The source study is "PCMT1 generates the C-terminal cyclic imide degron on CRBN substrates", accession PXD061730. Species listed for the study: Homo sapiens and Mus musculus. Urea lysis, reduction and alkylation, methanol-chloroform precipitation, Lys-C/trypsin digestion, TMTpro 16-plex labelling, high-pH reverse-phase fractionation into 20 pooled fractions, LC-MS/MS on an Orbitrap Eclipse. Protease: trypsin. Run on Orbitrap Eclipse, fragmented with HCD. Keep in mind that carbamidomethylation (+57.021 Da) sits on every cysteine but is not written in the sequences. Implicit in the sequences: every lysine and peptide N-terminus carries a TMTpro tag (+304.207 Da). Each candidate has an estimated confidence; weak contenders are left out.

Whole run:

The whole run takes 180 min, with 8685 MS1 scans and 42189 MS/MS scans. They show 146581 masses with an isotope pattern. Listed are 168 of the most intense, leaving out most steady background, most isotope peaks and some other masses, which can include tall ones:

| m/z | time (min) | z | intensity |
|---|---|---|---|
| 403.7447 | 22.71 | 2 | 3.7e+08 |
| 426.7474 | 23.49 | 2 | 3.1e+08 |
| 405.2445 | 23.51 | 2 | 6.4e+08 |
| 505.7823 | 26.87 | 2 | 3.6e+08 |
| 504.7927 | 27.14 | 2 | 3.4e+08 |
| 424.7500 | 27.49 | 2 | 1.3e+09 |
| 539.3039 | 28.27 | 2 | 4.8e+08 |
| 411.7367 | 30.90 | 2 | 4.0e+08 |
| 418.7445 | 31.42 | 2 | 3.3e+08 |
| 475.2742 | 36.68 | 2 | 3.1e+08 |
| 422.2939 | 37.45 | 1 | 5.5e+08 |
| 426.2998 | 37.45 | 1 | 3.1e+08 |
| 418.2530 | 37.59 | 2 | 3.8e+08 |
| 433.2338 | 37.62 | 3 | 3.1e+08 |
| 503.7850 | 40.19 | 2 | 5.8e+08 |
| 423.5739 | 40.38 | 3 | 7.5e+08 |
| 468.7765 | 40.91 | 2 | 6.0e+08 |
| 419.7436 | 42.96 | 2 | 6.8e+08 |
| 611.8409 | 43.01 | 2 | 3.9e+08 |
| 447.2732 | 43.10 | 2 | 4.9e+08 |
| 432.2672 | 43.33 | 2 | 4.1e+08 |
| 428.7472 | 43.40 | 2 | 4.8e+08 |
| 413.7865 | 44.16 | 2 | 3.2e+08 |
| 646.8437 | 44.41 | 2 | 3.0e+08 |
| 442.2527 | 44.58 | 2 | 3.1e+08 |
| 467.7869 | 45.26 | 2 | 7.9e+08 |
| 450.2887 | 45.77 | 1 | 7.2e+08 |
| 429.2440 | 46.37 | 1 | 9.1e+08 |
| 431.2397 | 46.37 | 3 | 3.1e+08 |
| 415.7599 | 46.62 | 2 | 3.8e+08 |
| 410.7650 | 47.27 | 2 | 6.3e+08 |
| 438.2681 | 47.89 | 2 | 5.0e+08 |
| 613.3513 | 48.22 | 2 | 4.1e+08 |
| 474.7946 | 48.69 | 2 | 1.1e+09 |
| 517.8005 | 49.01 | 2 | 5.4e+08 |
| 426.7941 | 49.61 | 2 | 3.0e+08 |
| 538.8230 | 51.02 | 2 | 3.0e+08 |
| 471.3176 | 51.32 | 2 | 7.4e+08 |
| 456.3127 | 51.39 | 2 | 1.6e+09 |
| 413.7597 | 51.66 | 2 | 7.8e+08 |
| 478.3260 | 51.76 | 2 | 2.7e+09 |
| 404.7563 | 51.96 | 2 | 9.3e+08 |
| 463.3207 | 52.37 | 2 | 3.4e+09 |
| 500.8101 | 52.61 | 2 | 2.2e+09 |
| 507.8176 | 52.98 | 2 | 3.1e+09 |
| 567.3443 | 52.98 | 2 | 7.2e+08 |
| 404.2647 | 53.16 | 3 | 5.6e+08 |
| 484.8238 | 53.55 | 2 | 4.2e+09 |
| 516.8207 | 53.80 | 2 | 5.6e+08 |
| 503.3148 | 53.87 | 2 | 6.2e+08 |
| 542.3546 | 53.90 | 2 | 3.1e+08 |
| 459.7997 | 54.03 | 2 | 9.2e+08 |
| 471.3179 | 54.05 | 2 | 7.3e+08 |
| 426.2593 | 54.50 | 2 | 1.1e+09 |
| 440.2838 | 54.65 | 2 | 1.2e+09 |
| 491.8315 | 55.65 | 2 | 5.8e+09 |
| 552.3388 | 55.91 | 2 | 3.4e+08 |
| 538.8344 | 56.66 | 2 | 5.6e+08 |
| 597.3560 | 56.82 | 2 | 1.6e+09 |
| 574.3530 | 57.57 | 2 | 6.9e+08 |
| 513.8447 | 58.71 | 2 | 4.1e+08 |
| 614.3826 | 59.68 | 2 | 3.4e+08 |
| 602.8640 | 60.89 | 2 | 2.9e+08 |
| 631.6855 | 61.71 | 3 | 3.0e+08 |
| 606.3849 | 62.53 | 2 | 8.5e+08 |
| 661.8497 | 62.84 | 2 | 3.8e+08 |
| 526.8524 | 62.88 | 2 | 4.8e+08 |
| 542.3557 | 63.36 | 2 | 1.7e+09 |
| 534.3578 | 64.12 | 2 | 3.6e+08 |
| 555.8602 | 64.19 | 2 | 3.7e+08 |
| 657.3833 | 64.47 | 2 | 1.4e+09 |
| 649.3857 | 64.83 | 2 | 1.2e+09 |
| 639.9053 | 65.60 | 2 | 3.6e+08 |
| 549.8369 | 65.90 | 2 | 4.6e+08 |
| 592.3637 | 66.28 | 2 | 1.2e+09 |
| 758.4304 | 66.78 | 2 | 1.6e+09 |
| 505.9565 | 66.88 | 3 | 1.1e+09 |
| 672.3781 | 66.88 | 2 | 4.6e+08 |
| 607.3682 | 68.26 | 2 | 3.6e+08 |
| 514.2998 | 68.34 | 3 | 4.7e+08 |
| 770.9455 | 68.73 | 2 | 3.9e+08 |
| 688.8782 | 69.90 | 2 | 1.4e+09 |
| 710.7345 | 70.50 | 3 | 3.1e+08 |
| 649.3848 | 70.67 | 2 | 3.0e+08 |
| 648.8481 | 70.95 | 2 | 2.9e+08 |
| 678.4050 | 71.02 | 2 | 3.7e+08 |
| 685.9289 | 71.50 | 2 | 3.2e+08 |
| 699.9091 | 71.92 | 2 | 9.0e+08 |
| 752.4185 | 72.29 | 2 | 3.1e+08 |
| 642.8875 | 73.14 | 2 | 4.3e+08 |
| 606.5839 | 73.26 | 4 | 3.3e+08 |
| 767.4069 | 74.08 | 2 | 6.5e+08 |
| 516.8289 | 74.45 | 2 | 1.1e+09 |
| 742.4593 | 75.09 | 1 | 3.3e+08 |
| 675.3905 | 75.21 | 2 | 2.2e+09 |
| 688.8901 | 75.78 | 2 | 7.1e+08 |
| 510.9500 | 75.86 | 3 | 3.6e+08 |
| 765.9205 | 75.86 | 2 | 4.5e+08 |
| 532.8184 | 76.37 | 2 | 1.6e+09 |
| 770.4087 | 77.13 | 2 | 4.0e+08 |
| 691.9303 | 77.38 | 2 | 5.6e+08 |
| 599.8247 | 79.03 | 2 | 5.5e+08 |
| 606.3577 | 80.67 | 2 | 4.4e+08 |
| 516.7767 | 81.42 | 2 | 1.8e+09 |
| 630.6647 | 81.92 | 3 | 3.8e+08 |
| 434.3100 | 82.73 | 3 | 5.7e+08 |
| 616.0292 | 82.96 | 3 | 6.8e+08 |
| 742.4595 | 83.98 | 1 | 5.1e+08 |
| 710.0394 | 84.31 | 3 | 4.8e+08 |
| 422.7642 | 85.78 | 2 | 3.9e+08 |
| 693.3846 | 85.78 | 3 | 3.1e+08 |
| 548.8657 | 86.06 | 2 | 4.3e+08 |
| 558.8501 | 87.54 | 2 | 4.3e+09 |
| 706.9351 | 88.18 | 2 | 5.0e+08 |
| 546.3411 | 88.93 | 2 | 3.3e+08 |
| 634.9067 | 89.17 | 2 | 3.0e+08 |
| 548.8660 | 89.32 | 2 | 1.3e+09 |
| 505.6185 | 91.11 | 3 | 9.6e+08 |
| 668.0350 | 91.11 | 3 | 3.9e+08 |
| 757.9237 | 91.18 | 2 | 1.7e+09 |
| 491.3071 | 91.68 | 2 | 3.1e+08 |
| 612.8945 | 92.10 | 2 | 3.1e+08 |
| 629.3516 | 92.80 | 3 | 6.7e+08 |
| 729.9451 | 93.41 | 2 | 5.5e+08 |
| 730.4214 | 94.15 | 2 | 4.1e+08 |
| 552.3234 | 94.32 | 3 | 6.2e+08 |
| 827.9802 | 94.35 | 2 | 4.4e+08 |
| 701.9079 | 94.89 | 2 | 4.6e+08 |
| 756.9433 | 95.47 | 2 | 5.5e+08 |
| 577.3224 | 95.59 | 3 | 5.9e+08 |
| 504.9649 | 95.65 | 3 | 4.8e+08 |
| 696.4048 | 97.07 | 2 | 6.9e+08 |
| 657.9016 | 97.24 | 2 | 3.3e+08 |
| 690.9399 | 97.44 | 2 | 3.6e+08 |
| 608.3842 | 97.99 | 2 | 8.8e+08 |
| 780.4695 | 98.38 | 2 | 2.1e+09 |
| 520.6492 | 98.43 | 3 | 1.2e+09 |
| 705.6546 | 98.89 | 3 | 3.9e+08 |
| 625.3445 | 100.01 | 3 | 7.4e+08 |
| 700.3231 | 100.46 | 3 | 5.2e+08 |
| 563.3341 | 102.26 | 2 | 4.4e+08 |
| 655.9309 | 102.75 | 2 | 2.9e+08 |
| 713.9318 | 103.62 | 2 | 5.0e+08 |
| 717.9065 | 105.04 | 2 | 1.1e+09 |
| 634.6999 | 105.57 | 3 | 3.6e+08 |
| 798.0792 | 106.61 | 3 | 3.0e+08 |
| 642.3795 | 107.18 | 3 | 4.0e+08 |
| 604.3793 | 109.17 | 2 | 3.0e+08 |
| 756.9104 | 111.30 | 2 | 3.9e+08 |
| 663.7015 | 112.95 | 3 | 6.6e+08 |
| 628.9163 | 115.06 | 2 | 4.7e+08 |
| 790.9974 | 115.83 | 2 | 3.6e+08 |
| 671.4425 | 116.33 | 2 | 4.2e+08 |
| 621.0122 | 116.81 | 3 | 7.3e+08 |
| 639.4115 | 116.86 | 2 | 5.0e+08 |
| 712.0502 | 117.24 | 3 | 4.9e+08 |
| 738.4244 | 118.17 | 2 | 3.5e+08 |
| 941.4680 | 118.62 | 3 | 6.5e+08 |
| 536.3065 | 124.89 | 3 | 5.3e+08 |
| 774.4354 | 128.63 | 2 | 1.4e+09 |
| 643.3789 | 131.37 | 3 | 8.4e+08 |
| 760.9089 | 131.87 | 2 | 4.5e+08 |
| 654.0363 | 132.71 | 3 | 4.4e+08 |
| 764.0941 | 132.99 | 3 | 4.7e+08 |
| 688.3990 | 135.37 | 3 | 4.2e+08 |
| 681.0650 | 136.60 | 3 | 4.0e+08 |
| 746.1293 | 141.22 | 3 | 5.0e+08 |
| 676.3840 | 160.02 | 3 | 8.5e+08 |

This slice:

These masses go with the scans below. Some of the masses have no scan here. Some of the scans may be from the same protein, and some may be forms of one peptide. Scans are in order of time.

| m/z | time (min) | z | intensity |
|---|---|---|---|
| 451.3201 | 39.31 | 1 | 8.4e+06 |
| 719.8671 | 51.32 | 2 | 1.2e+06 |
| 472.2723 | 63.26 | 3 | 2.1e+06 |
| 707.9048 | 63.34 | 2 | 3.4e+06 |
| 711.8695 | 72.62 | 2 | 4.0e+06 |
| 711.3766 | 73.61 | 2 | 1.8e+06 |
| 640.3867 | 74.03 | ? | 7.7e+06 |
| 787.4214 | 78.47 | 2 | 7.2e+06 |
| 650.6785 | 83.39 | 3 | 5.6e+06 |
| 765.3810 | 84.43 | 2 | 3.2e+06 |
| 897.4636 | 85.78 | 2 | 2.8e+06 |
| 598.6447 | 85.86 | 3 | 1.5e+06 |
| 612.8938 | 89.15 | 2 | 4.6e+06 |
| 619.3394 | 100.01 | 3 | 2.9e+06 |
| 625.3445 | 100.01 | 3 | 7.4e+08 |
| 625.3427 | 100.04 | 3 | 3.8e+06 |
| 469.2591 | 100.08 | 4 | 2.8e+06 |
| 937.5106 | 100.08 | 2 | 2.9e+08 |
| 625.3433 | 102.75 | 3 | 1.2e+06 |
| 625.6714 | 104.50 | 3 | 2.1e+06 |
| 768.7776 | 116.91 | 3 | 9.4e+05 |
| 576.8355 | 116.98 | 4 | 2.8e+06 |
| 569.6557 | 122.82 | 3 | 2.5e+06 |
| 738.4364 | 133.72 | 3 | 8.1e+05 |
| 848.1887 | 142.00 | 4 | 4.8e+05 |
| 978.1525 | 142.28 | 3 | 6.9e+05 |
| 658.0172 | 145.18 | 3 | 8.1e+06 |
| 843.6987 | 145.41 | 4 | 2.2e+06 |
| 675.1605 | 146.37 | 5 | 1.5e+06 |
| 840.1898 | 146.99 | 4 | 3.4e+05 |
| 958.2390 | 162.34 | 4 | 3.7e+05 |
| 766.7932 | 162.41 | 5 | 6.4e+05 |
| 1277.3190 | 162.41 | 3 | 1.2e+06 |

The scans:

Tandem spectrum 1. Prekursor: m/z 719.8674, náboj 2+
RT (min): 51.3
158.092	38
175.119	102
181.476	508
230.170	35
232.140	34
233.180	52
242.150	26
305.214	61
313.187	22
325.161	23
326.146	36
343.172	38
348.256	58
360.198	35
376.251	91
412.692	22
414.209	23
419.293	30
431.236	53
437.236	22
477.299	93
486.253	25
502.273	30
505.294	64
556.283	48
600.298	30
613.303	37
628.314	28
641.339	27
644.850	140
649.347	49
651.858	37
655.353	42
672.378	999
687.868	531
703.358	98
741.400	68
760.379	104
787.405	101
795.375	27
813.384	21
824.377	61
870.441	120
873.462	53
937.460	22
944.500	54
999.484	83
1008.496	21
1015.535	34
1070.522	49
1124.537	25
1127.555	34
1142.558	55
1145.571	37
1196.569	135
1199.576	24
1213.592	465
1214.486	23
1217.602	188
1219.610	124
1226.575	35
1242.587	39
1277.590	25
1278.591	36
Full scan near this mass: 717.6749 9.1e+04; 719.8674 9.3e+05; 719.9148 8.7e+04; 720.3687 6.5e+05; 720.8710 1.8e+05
Call: AEM[+15.9949]N[+0.9840]GLAAQGR (very high, 99%)
What each peak is: 175.119 y1, 232.140 y2, 360.198 y3, 431.236 y4, 502.273 y5, 672.378 y7, 787.405 y8, 376.251 b1, 505.294 b2, 824.377 b5, 937.460 b6, 1008.496 b7, 158.092 y1-NH3, 343.172 y3-NH3, 414.209 y4-NH3, 655.353 y7-NH3, 870.441 y9-CH4SO, 999.484 y10-CH4SO, 703.358 b4-CH4SO, 760.379 b5-CH4SO, 873.462 b6-CH4SO, 944.500 b7-CH4SO, 1015.535 b8-CH4SO, 348.256 a1, 477.299 a2, 687.868 parent-CH4SO 2+, 242.150 GLA internal, 313.187 GLAA internal, 305.214 cleaved tag

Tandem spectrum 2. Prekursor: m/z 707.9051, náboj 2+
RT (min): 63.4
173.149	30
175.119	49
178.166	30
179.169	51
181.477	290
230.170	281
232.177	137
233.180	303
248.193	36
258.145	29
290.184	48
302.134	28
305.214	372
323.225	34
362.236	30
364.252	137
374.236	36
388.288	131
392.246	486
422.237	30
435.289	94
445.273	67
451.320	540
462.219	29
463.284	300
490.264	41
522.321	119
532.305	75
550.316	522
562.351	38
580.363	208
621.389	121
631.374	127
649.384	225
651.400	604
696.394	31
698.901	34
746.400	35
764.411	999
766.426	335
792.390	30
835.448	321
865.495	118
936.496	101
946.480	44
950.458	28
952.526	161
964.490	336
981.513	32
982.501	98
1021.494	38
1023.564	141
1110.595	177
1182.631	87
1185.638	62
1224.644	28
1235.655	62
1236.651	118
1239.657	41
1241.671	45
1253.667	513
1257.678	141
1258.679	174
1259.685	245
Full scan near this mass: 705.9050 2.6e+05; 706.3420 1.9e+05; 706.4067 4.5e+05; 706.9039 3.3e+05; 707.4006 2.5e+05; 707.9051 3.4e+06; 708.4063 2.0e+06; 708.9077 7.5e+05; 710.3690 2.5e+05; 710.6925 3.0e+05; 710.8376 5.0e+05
Call: SASVDAEK (very high, 99%)
What each peak is: 451.320 y1, 580.363 y2, 651.400 y3, 766.426 y4, 865.495 y5, 952.526 y6, 1023.564 y7, 392.246 b1, 463.284 b2, 550.316 b3, 649.384 b4, 764.411 b5, 835.448 b6, 964.490 b7, 562.351 y2-H2O, 445.273 b2-H2O, 532.305 b3-H2O, 631.374 b4-H2O, 746.400 b5-H2O, 946.480 b7-H2O, 364.252 a1, 435.289 a2, 522.321 a3, 621.389 a4, 936.496 a7, 698.901 parent-H2O 2+, 258.145 ASV internal, 302.134 SVD internal, 305.214 cleaved tag

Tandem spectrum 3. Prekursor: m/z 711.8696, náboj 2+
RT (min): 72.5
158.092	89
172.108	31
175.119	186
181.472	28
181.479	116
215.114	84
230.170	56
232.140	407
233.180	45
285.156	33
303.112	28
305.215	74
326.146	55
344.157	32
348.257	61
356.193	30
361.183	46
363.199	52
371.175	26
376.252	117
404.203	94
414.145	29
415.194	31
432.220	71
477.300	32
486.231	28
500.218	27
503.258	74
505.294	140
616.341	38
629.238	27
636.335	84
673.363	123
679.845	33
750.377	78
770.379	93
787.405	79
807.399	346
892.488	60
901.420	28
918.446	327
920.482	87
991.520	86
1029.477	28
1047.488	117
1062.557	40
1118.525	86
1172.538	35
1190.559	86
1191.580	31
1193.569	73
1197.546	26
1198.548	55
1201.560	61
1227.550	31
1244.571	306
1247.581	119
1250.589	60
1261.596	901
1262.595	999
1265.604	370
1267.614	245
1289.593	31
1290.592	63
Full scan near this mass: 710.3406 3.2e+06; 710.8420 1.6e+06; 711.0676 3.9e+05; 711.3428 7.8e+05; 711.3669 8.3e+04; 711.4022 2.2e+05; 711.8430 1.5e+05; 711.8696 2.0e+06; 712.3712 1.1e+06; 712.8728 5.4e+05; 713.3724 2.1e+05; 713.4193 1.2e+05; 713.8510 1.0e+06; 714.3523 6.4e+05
Relative to scan 1, this peptide measures about 16.00 Da lighter. The peaks in common include scan 1's b1, b2, y1, y2 and y8.
Call: AEMNGLAAQ[+0.9840]GR (very high, 99%)
What each peak is: 175.119 y1, 232.140 y2, 361.183 y3, 432.220 y4, 503.258 y5, 616.341 y6, 673.363 y7, 787.405 y8, 918.446 y9, 1047.488 y10, 376.252 b1, 505.294 b2, 636.335 b3, 750.377 b4, 807.399 b5, 920.482 b6, 991.520 b7, 1062.557 b8, 158.092 y1-NH3, 215.114 y2-NH3, 344.157 y3-NH3, 415.194 y4-NH3, 486.231 y5-NH3, 770.379 y8-NH3, 901.420 y9-NH3, 1029.477 y10-H2O, 348.257 a1, 477.300 a2, 892.488 a6, 285.156 NGL internal, 303.112 MNG internal, 356.193 NGLA internal, 305.215 cleaved tag

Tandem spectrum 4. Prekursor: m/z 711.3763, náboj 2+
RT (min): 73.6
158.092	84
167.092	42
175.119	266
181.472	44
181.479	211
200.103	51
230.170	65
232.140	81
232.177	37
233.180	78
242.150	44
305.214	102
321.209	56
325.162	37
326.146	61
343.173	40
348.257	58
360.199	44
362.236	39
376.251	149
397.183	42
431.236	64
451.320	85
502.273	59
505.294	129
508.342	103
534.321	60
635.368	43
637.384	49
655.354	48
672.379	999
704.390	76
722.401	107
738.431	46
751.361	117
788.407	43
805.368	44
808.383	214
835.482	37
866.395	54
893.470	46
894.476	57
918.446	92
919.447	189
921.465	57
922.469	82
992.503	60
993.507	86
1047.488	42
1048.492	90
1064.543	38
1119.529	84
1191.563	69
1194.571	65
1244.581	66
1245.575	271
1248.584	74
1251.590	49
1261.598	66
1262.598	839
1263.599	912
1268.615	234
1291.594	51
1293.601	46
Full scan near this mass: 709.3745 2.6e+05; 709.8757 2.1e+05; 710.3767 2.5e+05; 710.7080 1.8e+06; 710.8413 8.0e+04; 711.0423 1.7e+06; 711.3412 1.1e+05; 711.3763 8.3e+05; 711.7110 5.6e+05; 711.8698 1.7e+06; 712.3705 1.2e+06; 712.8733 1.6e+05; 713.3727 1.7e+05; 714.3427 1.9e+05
Relative to scan 3, this peptide measures about 0.99 Da lighter. Shared peaks include that scan's b1, b2, y1 and y2. Moved by the same mass: that scan's y3 to 360.199, y4 to 431.236, y5 to 502.273, y7 to 672.379.
Call: AEMNGLAAQGR (very high, 99%)
What each peak is: 175.119 y1, 232.140 y2, 360.199 y3, 431.236 y4, 502.273 y5, 672.379 y7, 376.251 b1, 505.294 b2, 158.092 y1-NH3, 343.173 y3-NH3, 655.354 y7-NH3, 348.257 a1, 242.150 GLA internal, 305.214 cleaved tag

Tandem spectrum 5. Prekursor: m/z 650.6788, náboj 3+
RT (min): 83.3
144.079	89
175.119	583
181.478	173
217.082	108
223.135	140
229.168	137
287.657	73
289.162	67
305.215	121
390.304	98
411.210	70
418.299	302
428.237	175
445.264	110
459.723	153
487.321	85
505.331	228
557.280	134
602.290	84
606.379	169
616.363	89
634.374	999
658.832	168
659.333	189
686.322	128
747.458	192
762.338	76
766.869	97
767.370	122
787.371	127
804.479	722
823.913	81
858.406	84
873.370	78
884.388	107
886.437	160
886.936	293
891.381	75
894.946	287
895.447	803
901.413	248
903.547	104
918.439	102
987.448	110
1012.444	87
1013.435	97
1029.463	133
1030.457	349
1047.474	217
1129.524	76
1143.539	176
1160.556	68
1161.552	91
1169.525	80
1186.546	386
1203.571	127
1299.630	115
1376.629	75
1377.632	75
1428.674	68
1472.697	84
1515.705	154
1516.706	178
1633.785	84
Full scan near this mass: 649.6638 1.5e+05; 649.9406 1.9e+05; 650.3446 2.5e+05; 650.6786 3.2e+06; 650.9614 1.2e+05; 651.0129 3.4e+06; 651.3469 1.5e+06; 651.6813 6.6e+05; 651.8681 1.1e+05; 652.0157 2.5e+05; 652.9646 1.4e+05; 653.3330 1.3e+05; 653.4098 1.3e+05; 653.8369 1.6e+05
Call: LSQ[+0.9840]IGVENTEENRR (very high, 99%)
What each peak is: 175.119 y1, 445.264 y3, 223.135 y3 2+, 287.657 y4 2+, 918.439 y7, 459.723 y7 2+, 1047.474 y8, 1203.571 y10, 602.290 y10 2+, 658.832 y11 2+, 766.869 y13 2+, 418.299 b1, 505.331 b2, 634.374 b3, 747.458 b4, 804.479 b5, 903.547 b6, 428.237 y3-NH3, 557.280 y4-NH3, 686.322 y5-NH3, 787.371 y6-NH3, 901.413 y7-NH3, 1029.463 y8-H2O, 1030.457 y8-NH3, 1129.524 y9-NH3, 1186.546 y10-NH3, 1299.630 y11-NH3, 1428.674 y12-NH3, 1515.705 y13-NH3, 487.321 b2-H2O, 616.363 b3-H2O, 390.304 a1, 606.379 a3, 217.082 SQ[+0.9840] internal, 305.215 cleaved tag, 659.333 y11 2+ iso1, 767.370 y13 2+ iso1, 1516.706 y13-NH3 iso1

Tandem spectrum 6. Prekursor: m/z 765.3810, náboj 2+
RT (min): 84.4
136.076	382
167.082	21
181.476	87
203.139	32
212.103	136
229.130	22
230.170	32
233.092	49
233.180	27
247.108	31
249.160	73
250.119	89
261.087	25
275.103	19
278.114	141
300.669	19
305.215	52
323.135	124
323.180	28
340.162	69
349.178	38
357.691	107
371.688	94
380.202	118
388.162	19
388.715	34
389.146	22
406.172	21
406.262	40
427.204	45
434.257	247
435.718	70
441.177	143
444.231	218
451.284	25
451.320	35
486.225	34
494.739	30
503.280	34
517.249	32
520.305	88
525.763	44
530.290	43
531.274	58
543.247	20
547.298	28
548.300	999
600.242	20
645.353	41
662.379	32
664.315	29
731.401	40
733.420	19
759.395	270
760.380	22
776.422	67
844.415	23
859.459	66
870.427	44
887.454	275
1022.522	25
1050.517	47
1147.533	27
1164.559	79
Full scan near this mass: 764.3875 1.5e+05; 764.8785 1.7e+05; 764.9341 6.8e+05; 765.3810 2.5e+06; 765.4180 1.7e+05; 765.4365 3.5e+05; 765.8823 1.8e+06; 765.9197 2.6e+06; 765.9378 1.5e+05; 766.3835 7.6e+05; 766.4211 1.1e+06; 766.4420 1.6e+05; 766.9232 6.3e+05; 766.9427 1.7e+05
Call: ENPNQYNYIA (very high, 99%)
What each peak is: 203.139 y2, 434.257 b1, 548.300 b2, 645.353 b3, 759.395 b4, 887.454 b5, 1050.517 b6, 1164.559 b7, 530.290 b2-H2O, 531.274 b2-NH3, 870.427 b5-NH3, 1147.533 b7-NH3, 406.262 a1, 520.305 a2, 731.401 a4, 859.459 a5, 1022.522 a6, 212.103 NP internal, 250.119 YN-CO internal, 278.114 YN internal, 340.162 PNQ internal, 406.172 NQY internal, 441.177 YNY internal, 136.076 imm(Y), 305.215 cleaved tag

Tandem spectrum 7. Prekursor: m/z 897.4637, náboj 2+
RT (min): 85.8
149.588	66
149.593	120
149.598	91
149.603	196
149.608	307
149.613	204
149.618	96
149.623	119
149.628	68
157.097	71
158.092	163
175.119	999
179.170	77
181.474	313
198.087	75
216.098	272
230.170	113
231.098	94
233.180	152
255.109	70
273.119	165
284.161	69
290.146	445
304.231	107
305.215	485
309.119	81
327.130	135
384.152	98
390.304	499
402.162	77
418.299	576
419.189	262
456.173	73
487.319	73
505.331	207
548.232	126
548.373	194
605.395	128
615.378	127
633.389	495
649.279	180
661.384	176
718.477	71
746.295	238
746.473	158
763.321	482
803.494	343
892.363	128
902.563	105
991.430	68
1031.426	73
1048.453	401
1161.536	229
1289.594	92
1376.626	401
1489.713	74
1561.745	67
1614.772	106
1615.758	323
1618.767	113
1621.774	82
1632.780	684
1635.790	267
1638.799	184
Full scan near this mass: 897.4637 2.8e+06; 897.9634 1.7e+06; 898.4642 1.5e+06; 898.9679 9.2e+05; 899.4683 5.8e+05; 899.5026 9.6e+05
Compared with scan 5, this peptide measures about 156.10 Da lighter. The peaks in common include that scan's b1, b2 and y1.
Call: LSQIGVENTEEN[+0.9840]R (very high, 99%)
What each peak is: 175.119 y1, 290.146 y2, 419.189 y3, 548.232 y4, 649.279 y5, 763.321 y6, 892.363 y7, 991.430 y8, 1048.453 y9, 1161.536 y10, 1289.594 y11, 1376.626 y12, 418.299 b1, 505.331 b2, 633.389 b3, 746.473 b4, 803.494 b5, 902.563 b6, 158.092 y1-NH3, 273.119 y2-NH3, 402.162 y3-NH3, 746.295 y6-NH3, 1031.426 y9-NH3, 487.319 b2-H2O, 615.378 b3-H2O, 390.304 a1, 605.395 a3, 718.477 a4, 157.097 GV internal, 198.087 SQ-H2O internal, 216.098 SQ internal, 231.098 TE internal, 305.215 cleaved tag

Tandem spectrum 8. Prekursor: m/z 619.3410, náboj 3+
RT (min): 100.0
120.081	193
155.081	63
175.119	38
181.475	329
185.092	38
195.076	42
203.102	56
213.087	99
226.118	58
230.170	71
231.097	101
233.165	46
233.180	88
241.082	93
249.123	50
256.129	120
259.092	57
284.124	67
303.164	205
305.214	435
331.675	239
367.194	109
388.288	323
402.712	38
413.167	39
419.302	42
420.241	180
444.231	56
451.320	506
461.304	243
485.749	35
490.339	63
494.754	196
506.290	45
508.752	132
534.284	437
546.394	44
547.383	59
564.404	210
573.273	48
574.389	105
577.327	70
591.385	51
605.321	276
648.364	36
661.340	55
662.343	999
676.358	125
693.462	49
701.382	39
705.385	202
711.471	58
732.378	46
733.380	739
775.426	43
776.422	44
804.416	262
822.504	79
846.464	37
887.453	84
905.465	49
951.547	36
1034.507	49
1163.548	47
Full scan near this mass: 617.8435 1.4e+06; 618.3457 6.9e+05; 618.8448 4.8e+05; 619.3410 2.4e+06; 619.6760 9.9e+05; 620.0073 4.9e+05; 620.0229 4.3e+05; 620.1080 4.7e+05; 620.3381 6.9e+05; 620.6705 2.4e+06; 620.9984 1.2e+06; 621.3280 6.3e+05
Call: no reliable match

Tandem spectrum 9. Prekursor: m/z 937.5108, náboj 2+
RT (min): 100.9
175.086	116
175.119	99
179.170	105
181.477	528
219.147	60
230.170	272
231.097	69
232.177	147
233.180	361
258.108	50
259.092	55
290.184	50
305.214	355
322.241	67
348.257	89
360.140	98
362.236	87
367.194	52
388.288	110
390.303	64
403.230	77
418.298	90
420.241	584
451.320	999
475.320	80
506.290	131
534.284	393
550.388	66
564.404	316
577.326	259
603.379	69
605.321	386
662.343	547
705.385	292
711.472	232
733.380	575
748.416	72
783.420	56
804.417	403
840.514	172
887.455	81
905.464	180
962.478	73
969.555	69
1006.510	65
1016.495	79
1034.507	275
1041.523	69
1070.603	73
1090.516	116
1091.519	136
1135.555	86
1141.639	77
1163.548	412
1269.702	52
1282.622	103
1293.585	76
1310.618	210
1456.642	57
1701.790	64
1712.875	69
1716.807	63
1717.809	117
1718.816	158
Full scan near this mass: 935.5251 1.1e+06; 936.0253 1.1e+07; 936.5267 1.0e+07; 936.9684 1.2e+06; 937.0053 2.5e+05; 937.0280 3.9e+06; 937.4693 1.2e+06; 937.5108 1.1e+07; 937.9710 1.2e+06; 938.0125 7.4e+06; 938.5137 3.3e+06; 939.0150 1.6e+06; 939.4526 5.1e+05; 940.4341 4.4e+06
Call: DNAGAATEEFIK (very high, 99%)
What each peak is: 451.320 y1, 564.404 y2, 711.472 y3, 840.514 y4, 969.555 y5, 1070.603 y6, 1141.639 y7, 1269.702 y9, 420.241 b1, 534.284 b2, 605.321 b3, 662.343 b4, 733.380 b5, 804.417 b6, 905.464 b7, 1034.507 b8, 1163.548 b9, 1310.618 b10, 887.455 b7-H2O, 1016.495 b8-H2O, 1293.585 b10-NH3, 506.290 a2, 577.326 a3, 705.385 a5, 1006.510 a8, 1135.555 a9, 1282.622 a10, 231.097 TE internal, 259.092 EE internal, 360.140 TEE internal, 305.214 cleaved tag

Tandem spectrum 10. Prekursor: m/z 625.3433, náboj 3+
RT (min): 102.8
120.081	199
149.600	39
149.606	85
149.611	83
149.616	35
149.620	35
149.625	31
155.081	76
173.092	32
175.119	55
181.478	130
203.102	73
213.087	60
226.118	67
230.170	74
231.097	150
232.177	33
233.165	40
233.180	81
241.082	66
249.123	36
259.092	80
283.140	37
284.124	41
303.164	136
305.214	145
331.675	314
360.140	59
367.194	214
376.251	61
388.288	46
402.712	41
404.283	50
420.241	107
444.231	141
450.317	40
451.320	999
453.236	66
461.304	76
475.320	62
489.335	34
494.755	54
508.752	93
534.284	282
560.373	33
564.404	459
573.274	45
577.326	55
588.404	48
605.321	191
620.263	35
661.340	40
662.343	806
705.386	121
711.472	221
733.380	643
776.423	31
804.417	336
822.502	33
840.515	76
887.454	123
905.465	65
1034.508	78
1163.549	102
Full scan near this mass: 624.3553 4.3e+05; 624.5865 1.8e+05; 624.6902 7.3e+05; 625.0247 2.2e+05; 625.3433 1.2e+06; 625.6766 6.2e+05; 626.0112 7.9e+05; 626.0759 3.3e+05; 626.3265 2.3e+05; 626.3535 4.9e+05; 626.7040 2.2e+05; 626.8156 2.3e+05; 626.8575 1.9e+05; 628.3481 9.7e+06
Same neutral mass as scan 9, at another charge, but 2 min later. Shared peaks include scan 9's b6, b7, b8, b9, y1, y2, y3 and y4.
Call: DNAGAATEEFIK (very high, 99%)
What each peak is: 451.320 y1, 564.404 y2, 711.472 y3, 840.515 y4, 420.241 b1, 534.284 b2, 605.321 b3, 662.343 b4, 733.380 b5, 804.417 b6, 905.465 b7, 1034.508 b8, 1163.549 b9, 822.502 y4-H2O, 887.454 b7-H2O, 577.326 a3, 705.386 a5, 776.423 a6, 155.081 AT-H2O internal, 173.092 AT internal, 203.102 TE-CO internal, 213.087 TE-H2O internal, 231.097 TE internal, 241.082 EE-H2O internal, 259.092 EE internal, 360.140 TEE internal, 120.081 imm(F), 305.214 cleaved tag

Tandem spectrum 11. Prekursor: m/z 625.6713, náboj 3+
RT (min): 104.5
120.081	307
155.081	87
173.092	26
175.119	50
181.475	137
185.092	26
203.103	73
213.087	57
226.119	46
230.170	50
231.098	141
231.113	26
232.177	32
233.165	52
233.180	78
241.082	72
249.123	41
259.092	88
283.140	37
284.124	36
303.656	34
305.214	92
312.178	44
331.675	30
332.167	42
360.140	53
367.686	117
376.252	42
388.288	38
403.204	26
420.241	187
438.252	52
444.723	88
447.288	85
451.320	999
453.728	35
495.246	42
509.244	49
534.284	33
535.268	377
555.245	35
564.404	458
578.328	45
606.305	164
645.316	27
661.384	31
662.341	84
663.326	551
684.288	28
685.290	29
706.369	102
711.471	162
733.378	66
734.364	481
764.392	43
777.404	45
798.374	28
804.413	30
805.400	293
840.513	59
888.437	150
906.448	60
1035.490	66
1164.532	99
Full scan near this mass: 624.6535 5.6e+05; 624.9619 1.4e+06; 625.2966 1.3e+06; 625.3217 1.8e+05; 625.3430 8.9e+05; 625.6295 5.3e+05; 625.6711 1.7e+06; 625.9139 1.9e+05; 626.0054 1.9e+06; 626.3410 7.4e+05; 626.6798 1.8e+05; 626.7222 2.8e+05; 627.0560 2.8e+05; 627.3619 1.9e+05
Relative to scan 10, the neutral mass is about 0.98 Da heavier. Shared peaks include scan 10's b1, y1, y2, y3 and y4. Shifted by that mass: that scan's b2 to 535.268, b3 to 606.305, b4 to 663.326, b5 to 734.364, b6 to 805.400.
Call: DN[+0.9840]AGAATEEFIK (very high, 99%)
What each peak is: 451.320 y1, 564.404 y2, 711.471 y3, 840.513 y4, 420.241 b1, 535.268 b2, 606.305 b3, 663.326 b4, 734.364 b5, 805.400 b6, 906.448 b7, 1035.490 b8, 1164.532 b9, 645.316 b4-H2O, 888.437 b7-H2O, 706.369 a5, 777.404 a6, 155.081 AT-H2O internal, 173.092 AT internal, 203.103 TE-CO internal, 213.087 TE-H2O internal, 231.098 TE internal, 241.082 EE-H2O internal, 259.092 EE internal, 360.140 TEE internal, 120.081 imm(F), 305.214 cleaved tag

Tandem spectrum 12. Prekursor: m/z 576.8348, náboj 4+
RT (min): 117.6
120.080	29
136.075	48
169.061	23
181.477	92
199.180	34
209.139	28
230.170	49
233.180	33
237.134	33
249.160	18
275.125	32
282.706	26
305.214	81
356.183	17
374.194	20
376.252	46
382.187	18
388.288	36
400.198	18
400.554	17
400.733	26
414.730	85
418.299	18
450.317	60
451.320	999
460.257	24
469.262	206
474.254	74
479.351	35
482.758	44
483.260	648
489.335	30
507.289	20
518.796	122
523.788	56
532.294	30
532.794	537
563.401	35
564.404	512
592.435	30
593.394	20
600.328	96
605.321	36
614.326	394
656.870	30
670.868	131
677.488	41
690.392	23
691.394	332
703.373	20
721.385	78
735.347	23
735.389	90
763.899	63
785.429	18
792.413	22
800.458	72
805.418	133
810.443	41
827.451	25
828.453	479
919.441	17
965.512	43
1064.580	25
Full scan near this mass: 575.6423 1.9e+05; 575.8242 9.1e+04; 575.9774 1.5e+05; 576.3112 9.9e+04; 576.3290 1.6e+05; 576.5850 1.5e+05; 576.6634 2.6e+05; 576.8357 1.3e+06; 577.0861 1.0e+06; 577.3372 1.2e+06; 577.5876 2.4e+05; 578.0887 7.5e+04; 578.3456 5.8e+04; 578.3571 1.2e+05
Call: ALSDHHVYLEGTLLK (very high, 99%)
What each peak is: 451.320 y1, 564.404 y2, 282.706 y2 2+, 677.488 y3, 376.252 b1, 489.335 b2, 691.394 b4, 828.453 b5, 414.730 b5 2+, 965.512 b6, 483.260 b6 2+, 1064.580 b7, 532.794 b7 2+, 614.326 b8 2+, 670.868 b9 2+, 735.389 b10 2+, 763.899 b11 2+, 810.443 b5-H2O, 474.254 b6-H2O 2+, 523.788 b7-H2O 2+, 605.321 b8-H2O 2+, 805.418 b12-H2O 2+, 800.458 a5, 209.139 HV-CO internal, 237.134 HV internal, 275.125 HH internal, 374.194 HHV internal, 400.198 HVY internal, 136.075 imm(Y), 305.214 cleaved tag

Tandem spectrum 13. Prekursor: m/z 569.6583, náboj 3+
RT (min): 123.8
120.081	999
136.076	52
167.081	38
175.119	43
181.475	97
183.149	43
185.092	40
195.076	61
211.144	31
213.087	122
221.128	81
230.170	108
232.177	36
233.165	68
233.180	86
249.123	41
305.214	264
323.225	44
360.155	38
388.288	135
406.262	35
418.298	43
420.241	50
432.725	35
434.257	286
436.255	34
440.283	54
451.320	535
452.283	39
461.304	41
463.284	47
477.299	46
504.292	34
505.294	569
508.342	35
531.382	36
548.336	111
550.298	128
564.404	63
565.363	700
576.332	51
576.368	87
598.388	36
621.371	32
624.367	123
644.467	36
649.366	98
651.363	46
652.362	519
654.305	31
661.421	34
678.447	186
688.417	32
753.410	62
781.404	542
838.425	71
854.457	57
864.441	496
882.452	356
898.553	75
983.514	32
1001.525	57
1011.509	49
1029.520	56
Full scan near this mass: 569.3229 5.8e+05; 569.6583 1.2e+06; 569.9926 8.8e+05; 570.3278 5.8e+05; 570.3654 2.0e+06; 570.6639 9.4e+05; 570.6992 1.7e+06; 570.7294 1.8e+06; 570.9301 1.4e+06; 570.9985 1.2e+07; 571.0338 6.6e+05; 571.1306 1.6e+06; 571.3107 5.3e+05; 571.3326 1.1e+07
Call: EAFETFINK (very high, 99%)
What each peak is: 451.320 y1, 565.363 y2, 678.447 y3, 434.257 b1, 505.294 b2, 652.362 b3, 781.404 b4, 882.452 b5, 1029.520 b6, 548.336 y2-NH3, 661.421 y3-NH3, 864.441 b5-H2O, 1011.509 b6-H2O, 406.262 a1, 477.299 a2, 624.367 a3, 753.410 a4, 854.457 a5, 1001.525 a6, 221.128 TF-CO internal, 249.123 TF internal, 120.081 imm(F), 305.214 cleaved tag

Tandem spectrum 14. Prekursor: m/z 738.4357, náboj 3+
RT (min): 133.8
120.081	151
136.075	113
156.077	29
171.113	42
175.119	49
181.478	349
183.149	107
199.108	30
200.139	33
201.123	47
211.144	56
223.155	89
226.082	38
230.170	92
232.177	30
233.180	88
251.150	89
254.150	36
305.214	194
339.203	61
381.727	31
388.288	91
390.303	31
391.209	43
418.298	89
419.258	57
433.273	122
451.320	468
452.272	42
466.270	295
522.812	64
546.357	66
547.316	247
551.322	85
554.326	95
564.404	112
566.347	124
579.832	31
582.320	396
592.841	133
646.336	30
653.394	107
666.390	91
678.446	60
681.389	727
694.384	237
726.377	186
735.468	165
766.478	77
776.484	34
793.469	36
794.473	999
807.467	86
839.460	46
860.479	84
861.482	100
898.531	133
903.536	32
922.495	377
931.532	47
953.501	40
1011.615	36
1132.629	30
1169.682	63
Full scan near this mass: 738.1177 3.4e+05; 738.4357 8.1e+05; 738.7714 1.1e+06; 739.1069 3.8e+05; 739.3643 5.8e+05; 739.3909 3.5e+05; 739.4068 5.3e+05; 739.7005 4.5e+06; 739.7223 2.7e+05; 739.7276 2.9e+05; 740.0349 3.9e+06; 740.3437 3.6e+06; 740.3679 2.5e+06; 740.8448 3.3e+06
Call: GGYVLHIGTIYGNLK (very high, 99%)
What each peak is: 451.320 y1, 564.404 y2, 678.446 y3, 735.468 y4, 898.531 y5, 1011.615 y6, 1169.682 y8, 419.258 b2, 582.320 b3, 681.389 b4, 794.473 b5, 931.532 b6, 466.270 b6 2+, 522.812 b7 2+, 551.322 b8 2+, 592.841 b9-H2O 2+, 554.326 a3, 653.394 a4, 766.478 a5, 903.536 a6, 171.113 IG internal, 223.155 LH-CO internal, 251.150 LH internal, 136.075 imm(Y), 305.214 cleaved tag
Likely co-fragmented peptide: QNFIDPLQNLCDK (3+, m/z 738.40): 547.316 b2, 566.347 y2, 694.384 b3, 726.377 y3, 807.467 b4, 839.460 y4, 922.495 b5, 953.501 y5, 1132.629 b7

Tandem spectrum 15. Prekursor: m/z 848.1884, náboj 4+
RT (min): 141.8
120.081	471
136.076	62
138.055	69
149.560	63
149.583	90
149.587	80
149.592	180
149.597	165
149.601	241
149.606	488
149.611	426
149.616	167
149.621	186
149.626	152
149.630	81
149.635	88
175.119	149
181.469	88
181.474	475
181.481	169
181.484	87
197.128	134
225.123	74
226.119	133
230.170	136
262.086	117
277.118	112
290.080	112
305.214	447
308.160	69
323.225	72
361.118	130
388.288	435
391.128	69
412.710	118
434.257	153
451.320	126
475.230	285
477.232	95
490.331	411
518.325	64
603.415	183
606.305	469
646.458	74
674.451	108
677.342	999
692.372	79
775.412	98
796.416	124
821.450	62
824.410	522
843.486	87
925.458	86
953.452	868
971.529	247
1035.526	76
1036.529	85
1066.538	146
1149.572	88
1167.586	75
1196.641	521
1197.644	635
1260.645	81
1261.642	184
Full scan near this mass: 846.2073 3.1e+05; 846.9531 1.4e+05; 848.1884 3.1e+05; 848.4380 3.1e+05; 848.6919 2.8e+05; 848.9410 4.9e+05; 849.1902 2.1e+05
Call: EGDAFELTCEAIGKPQPVM[+15.9949]VTW[+31.9898]VR (very low, 35%)
What each peak is: 175.119 y1, 692.372 y5, 1035.526 y8, 1260.645 y10, 775.412 y17 3+, 434.257 b1, 606.305 b3, 677.342 b4, 824.410 b5, 953.452 b6, 1066.538 b7, 1167.586 b8, 475.230 y3-NH3, 971.529 y8-CH4SO, 1196.641 y10-CH4SO, 1149.572 b8-H2O, 796.416 a5, 925.458 a6, 361.118 CEA internal, 391.128 TCE internal, 603.415 IGK internal, 674.451 AIGK internal, 120.081 imm(F), 305.214 cleaved tag, 1036.529 y8 iso1, 1197.644 y10-CH4SO iso1

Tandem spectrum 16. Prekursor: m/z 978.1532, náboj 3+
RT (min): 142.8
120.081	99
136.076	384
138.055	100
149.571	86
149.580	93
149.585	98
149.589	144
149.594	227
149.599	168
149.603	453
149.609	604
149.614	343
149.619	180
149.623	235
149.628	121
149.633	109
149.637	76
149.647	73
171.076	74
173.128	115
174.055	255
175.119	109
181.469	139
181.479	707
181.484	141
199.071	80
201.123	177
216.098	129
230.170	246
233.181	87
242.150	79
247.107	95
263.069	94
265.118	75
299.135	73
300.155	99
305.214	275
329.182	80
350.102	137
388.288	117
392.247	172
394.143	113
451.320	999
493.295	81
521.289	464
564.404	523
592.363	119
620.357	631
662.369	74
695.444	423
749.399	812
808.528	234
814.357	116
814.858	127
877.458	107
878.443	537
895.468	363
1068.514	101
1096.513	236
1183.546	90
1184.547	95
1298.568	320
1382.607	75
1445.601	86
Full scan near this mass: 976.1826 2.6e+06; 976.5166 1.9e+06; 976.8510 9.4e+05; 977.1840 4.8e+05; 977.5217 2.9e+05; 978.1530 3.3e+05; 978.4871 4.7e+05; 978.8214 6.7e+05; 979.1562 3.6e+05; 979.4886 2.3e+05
Call: SEVEEW[+31.9898]SDM[+15.9949]YTVTSQLMLK (high, 90%)
What each peak is: 451.320 y1, 564.404 y2, 695.444 y3, 808.528 y4, 392.247 b1, 521.289 b2, 620.357 b3, 749.399 b4, 878.443 b5, 1096.513 b6, 1183.546 b7, 1298.568 b8, 1445.601 b9, 493.295 a2, 592.363 a3, 1068.514 a6, 173.128 TV-CO internal, 201.123 TV internal, 216.098 SQ internal, 242.150 QL internal, 247.107 YT-H2O internal, 263.069 DM[+15.9949] internal, 265.118 YT internal, 329.182 SQL internal, 350.102 SDM[+15.9949] internal, 136.076 imm(Y), 305.214 cleaved tag, 1184.547 b7 iso1

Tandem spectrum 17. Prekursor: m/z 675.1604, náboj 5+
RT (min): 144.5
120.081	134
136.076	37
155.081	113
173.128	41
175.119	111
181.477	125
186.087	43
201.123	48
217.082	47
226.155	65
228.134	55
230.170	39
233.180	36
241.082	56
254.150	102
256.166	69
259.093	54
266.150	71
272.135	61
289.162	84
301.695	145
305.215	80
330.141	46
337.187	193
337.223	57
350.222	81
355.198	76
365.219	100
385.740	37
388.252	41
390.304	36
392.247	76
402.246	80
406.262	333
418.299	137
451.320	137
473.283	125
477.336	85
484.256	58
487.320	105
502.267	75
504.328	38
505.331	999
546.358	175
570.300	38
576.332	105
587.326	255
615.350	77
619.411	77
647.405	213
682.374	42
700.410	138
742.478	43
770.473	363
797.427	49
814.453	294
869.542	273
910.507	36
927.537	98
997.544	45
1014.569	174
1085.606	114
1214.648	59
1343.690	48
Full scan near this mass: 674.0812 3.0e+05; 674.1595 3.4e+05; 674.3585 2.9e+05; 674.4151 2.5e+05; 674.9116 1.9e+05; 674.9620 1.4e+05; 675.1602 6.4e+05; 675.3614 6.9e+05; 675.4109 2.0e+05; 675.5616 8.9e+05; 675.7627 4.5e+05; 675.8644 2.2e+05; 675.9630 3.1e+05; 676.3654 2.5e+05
Call: TVPPAVPGVTFLSGGQSEEEASLNLNAINR (very high, 99%)
What each peak is: 175.119 y1, 289.162 y2, 402.246 y3, 473.283 y4, 587.326 y5, 700.410 y6, 814.453 y7, 927.537 y8, 1014.569 y9, 1085.606 y10, 1214.648 y11, 1343.690 y12, 406.262 b1, 505.331 b2, 770.473 b5, 869.542 b6, 272.135 y2-NH3, 570.300 y5-NH3, 797.427 y7-NH3, 910.507 y8-NH3, 997.544 y9-NH3, 487.320 b2-H2O, 477.336 a2, 742.478 a5, 155.081 PG internal, 173.128 VT-CO internal, 186.087 GQ internal, 201.123 VT internal, 217.082 SE internal, 228.134 LN internal, 241.082 EE-H2O internal, 254.150 VPG internal, 259.093 EE internal, 266.150 PPA internal, 330.141 SGGQ internal, 355.198 PGVT internal, 365.219 VPPA internal, 502.267 PGVTF internal, 615.350 PGVTFL internal, 120.081 imm(F), 305.215 cleaved tag

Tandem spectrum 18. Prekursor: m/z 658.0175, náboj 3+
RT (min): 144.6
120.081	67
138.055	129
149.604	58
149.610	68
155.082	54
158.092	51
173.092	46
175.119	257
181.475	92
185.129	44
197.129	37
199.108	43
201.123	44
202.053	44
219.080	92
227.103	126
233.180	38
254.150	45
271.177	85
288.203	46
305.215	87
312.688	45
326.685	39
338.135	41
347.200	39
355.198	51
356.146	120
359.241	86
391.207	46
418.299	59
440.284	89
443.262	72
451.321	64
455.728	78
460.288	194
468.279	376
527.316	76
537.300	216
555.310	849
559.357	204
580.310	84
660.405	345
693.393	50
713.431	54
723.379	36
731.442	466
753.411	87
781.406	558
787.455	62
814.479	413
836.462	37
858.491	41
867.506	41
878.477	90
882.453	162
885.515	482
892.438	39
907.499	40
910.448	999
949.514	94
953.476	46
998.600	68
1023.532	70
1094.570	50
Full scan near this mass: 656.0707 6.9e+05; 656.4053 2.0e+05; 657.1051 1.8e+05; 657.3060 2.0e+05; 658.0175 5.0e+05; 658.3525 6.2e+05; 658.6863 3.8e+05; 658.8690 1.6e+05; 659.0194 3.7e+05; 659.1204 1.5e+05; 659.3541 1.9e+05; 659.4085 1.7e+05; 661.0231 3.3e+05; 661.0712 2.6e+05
Call: YSPEEIAM[+15.9949]ATVTALR (very high, 99%)
What each peak is: 175.119 y1, 288.203 y2, 359.241 y3, 460.288 y4, 559.357 y5, 660.405 y6, 731.442 y7, 878.477 y8, 949.514 y9, 468.279 b1, 555.310 b2, 781.406 b4, 910.448 b5, 1023.532 b6, 1094.570 b7, 158.092 y1-NH3, 271.177 y2-NH3, 443.262 y4-NH3, 713.431 y7-H2O, 814.479 y8-CH4SO, 885.515 y9-CH4SO, 998.600 y10-CH4SO, 537.300 b2-H2O, 892.438 b5-H2O, 440.284 a1, 527.316 a2, 753.411 a4, 882.453 a5, 155.082 AT-H2O internal, 173.092 AT internal, 185.129 IA internal, 199.108 PE-CO internal, 201.123 TV internal, 219.080 AM[+15.9949] internal, 227.103 PE internal, 338.135 PEE-H2O internal, 356.146 PEE internal, 305.215 cleaved tag

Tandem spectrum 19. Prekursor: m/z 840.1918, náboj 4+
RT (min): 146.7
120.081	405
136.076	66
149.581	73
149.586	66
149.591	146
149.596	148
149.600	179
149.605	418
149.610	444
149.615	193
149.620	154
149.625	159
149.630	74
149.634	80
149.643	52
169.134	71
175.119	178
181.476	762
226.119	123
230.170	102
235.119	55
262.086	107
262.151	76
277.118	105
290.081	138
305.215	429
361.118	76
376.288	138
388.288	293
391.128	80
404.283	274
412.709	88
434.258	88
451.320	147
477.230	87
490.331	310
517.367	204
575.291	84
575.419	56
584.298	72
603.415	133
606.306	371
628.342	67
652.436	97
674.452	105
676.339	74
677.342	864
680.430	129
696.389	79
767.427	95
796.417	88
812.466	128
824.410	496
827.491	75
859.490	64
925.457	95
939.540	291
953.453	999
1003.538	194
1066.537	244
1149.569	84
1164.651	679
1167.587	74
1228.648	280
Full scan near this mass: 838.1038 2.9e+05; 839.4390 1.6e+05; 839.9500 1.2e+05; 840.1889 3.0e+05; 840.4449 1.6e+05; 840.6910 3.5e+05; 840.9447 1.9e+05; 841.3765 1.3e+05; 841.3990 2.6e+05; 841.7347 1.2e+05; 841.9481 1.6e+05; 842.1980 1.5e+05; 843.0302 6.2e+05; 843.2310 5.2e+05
Call: EGDAFELTCEAIGKPQPVM[+15.9949]VTWVR (high, 90%)
What each peak is: 175.119 y1, 1003.538 y8, 1228.648 y10, 859.490 y12 2+, 434.258 b1, 606.306 b3, 677.342 b4, 824.410 b5, 953.453 b6, 1066.537 b7, 1167.587 b8, 939.540 y8-CH4SO, 1164.651 y10-CH4SO, 827.491 y12-CH4SO 2+, 1149.569 b8-H2O, 796.417 a5, 925.457 a6, 361.118 CEA internal, 391.128 TCE internal, 603.415 IGK internal, 674.452 AIGK internal, 120.081 imm(F), 305.215 cleaved tag

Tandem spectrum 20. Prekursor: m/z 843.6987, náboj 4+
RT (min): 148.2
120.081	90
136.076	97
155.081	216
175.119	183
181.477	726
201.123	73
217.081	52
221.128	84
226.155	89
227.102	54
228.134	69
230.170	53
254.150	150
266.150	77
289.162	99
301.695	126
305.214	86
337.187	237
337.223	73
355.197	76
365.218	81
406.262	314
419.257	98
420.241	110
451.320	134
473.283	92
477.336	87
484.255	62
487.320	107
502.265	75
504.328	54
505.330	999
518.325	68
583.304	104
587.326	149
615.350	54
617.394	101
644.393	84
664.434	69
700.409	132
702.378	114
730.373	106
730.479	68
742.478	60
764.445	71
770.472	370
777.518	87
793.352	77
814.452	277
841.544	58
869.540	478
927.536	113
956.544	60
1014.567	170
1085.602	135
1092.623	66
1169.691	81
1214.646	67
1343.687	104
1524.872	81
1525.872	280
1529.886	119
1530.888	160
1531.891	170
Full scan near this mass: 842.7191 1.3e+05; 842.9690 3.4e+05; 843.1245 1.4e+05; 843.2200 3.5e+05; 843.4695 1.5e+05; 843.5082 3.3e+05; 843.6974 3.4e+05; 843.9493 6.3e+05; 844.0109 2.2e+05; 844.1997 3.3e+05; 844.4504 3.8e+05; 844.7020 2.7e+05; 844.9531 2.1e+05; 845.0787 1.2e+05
Same neutral mass as scan 17, at another charge, but 4 min later. Shared peaks include scan 17's y5, y6, y7, y8, y9, y10, y11 and y12.
Call: TVPPAVPGVTFLSGGQSEEEASLNLNAINR (very high, 99%)
What each peak is: 175.119 y1, 289.162 y2, 473.283 y4, 587.326 y5, 700.409 y6, 814.452 y7, 927.536 y8, 1014.567 y9, 1085.602 y10, 1214.646 y11, 1343.687 y12, 406.262 b1, 505.330 b2, 770.472 b5, 869.540 b6, 487.320 b2-H2O, 477.336 a2, 742.478 a5, 841.544 a6, 155.081 PG internal, 201.123 VT internal, 217.081 SE internal, 228.134 LN internal, 254.150 VPG internal, 266.150 PPA internal, 355.197 PGVT internal, 365.218 VPPA internal, 502.265 PGVTF internal, 615.350 PGVTFL internal, 120.081 imm(F), 305.214 cleaved tag

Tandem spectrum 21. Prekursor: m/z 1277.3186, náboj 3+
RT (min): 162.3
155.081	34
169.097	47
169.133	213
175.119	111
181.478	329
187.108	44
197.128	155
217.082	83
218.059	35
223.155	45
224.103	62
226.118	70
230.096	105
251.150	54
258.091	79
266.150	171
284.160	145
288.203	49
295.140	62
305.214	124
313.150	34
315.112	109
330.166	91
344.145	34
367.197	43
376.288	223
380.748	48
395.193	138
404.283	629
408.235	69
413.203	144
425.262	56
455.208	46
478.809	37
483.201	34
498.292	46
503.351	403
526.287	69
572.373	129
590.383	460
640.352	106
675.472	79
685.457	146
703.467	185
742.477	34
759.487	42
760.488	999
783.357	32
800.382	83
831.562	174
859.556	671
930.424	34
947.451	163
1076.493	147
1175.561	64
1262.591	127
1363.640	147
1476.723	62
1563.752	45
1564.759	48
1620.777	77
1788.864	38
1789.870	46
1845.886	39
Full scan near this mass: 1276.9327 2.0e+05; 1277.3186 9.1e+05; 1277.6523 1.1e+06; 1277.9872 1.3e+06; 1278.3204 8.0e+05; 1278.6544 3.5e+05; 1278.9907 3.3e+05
Call: VVSIGVPVSELLDDPCGPAGSLTSVEFCGGTHLR (very high, 99%)
What each peak is: 175.119 y1, 288.203 y2, 425.262 y3, 640.352 y6, 800.382 y7, 947.451 y8, 1076.493 y9, 1175.561 y10, 1262.591 y11, 1363.640 y12, 1476.723 y13, 1563.752 y14, 1620.777 y15, 1788.864 y17, 1845.886 y18, 404.283 b1, 503.351 b2, 590.383 b3, 703.467 b4, 760.488 b5, 859.556 b6, 408.235 y3-NH3, 783.357 y7-NH3, 930.424 y8-NH3, 572.373 b3-H2O, 685.457 b4-H2O, 742.477 b5-H2O, 376.288 a1, 675.472 a4, 831.562 a6, 155.081 GP internal, 169.097 PA internal, 169.133 VP-CO internal, 187.108 VS internal, 197.128 VP internal, 217.082 SE internal, 218.059 CG internal, 223.155 HL-CO internal, 226.118 GPA internal, 230.096 PC-CO internal, 251.150 HL internal, 258.091 PC internal, 266.150 PVS-H2O internal, 284.160 PVS internal, 313.150 PAGS internal, 315.112 PCG internal, 330.166 SEL internal, 344.145 LDD internal, 413.203 PVSE internal, 483.201 PCGPA internal, 526.287 PVSEL internal, 305.214 cleaved tag, 1564.759 y14 iso1, 1789.870 y17 iso1

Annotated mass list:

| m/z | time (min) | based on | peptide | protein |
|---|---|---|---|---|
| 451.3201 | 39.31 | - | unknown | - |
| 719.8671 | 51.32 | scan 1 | AEM[+15.9949]N[+0.9840]GLAAQGR | Aldoc |
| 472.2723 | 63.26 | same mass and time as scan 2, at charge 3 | SASVDAEK | Cul4b (or a close relative) |
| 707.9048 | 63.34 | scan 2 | SASVDAEK | Cul4b (or a close relative) |
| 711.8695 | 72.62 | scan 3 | AEMNGLAAQ[+0.9840]GR | Aldoc |
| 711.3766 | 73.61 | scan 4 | AEMNGLAAQGR | Aldoc |
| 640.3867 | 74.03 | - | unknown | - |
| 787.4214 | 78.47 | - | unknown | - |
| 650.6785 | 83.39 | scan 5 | LSQ[+0.9840]IGVENTEENRR | Aldoc |
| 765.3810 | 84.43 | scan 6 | ENPNQYNYIA | Cul4b |
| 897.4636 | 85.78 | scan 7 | LSQIGVENTEEN[+0.9840]R | Aldoc |
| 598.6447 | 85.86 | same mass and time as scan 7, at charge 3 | LSQIGVENTEEN[+0.9840]R | Aldoc |
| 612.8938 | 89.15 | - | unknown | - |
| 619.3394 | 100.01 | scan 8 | unknown | - |
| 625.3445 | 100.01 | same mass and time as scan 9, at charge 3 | DNAGAATEEFIK | Aldoc |
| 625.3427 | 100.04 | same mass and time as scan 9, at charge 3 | DNAGAATEEFIK | Aldoc |
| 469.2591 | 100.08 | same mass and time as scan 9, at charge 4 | DNAGAATEEFIK | Aldoc |
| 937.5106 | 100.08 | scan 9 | DNAGAATEEFIK | Aldoc |
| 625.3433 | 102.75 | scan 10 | DNAGAATEEFIK | Aldoc |
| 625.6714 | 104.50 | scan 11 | DN[+0.9840]AGAATEEFIK | Aldoc |
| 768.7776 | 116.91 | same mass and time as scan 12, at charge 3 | ALSDHHVYLEGTLLK | Aldoc (or a close relative) |
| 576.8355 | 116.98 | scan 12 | ALSDHHVYLEGTLLK | Aldoc (or a close relative) |
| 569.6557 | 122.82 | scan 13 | EAFETFINK | Cul4b |
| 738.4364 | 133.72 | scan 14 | GGYVLHIGTIYGNLK | Aars1 |
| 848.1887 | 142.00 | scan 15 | EGDAFELTCEAIGKPQPVM[+15.9949]VTW[+31.9898]VR (only a guess) | Cadm1, if the peptide is right |
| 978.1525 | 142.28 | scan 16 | SEVEEW[+31.9898]SDM[+15.9949]YTVTSQLMLK | Cadm1 |
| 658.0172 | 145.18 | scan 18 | YSPEEIAM[+15.9949]ATVTALR | Aldoc |
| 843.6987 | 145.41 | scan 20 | TVPPAVPGVTFLSGGQSEEEASLNLNAINR | Aldoc |
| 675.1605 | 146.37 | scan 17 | TVPPAVPGVTFLSGGQSEEEASLNLNAINR | Aldoc |
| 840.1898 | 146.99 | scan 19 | EGDAFELTCEAIGKPQPVM[+15.9949]VTWVR | Cadm1 |
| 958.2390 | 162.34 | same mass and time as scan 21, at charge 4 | VVSIGVPVSELLDDPCGPAGSLTSVEFCGGTHLR | Aars1 |
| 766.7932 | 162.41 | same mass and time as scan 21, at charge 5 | VVSIGVPVSELLDDPCGPAGSLTSVEFCGGTHLR | Aars1 |
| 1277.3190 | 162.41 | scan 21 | VVSIGVPVSELLDDPCGPAGSLTSVEFCGGTHLR | Aars1 |

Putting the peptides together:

- Scans 1, 3, 4, 5, 7, 9, 10, 11, 12, 17, 18 and 20: 7 peptides of Fructose-bisphosphate aldolase C (Aldoc, P05063). These scans cover residues 44-57, 216-230, 244-258, 260-289, 319-330 and 332-342 of its 363 residues. 1 of the peptides could also come from a close relative.
- Scans 2, 6 and 13: 3 peptides of Cullin-4B (Cul4b, A2A432). These scans cover residues 603-611, 677-684 and 961-970 of its 970 residues. 1 of the peptides could also come from a close relative.
- Scans 14 and 21: 2 peptides of Alanine--tRNA ligase, cytoplasmic (Aars1, Q8BGQ7). These scans cover residues 570-584 and 696-729 of its 968 residues.
- Scans 16 and 19: 2 peptides of Cell adhesion molecule 1 (Cadm1, Q8R5M8). These scans cover residues 193-211 and 262-285 of its 456 residues. Scan 15 may belong here too.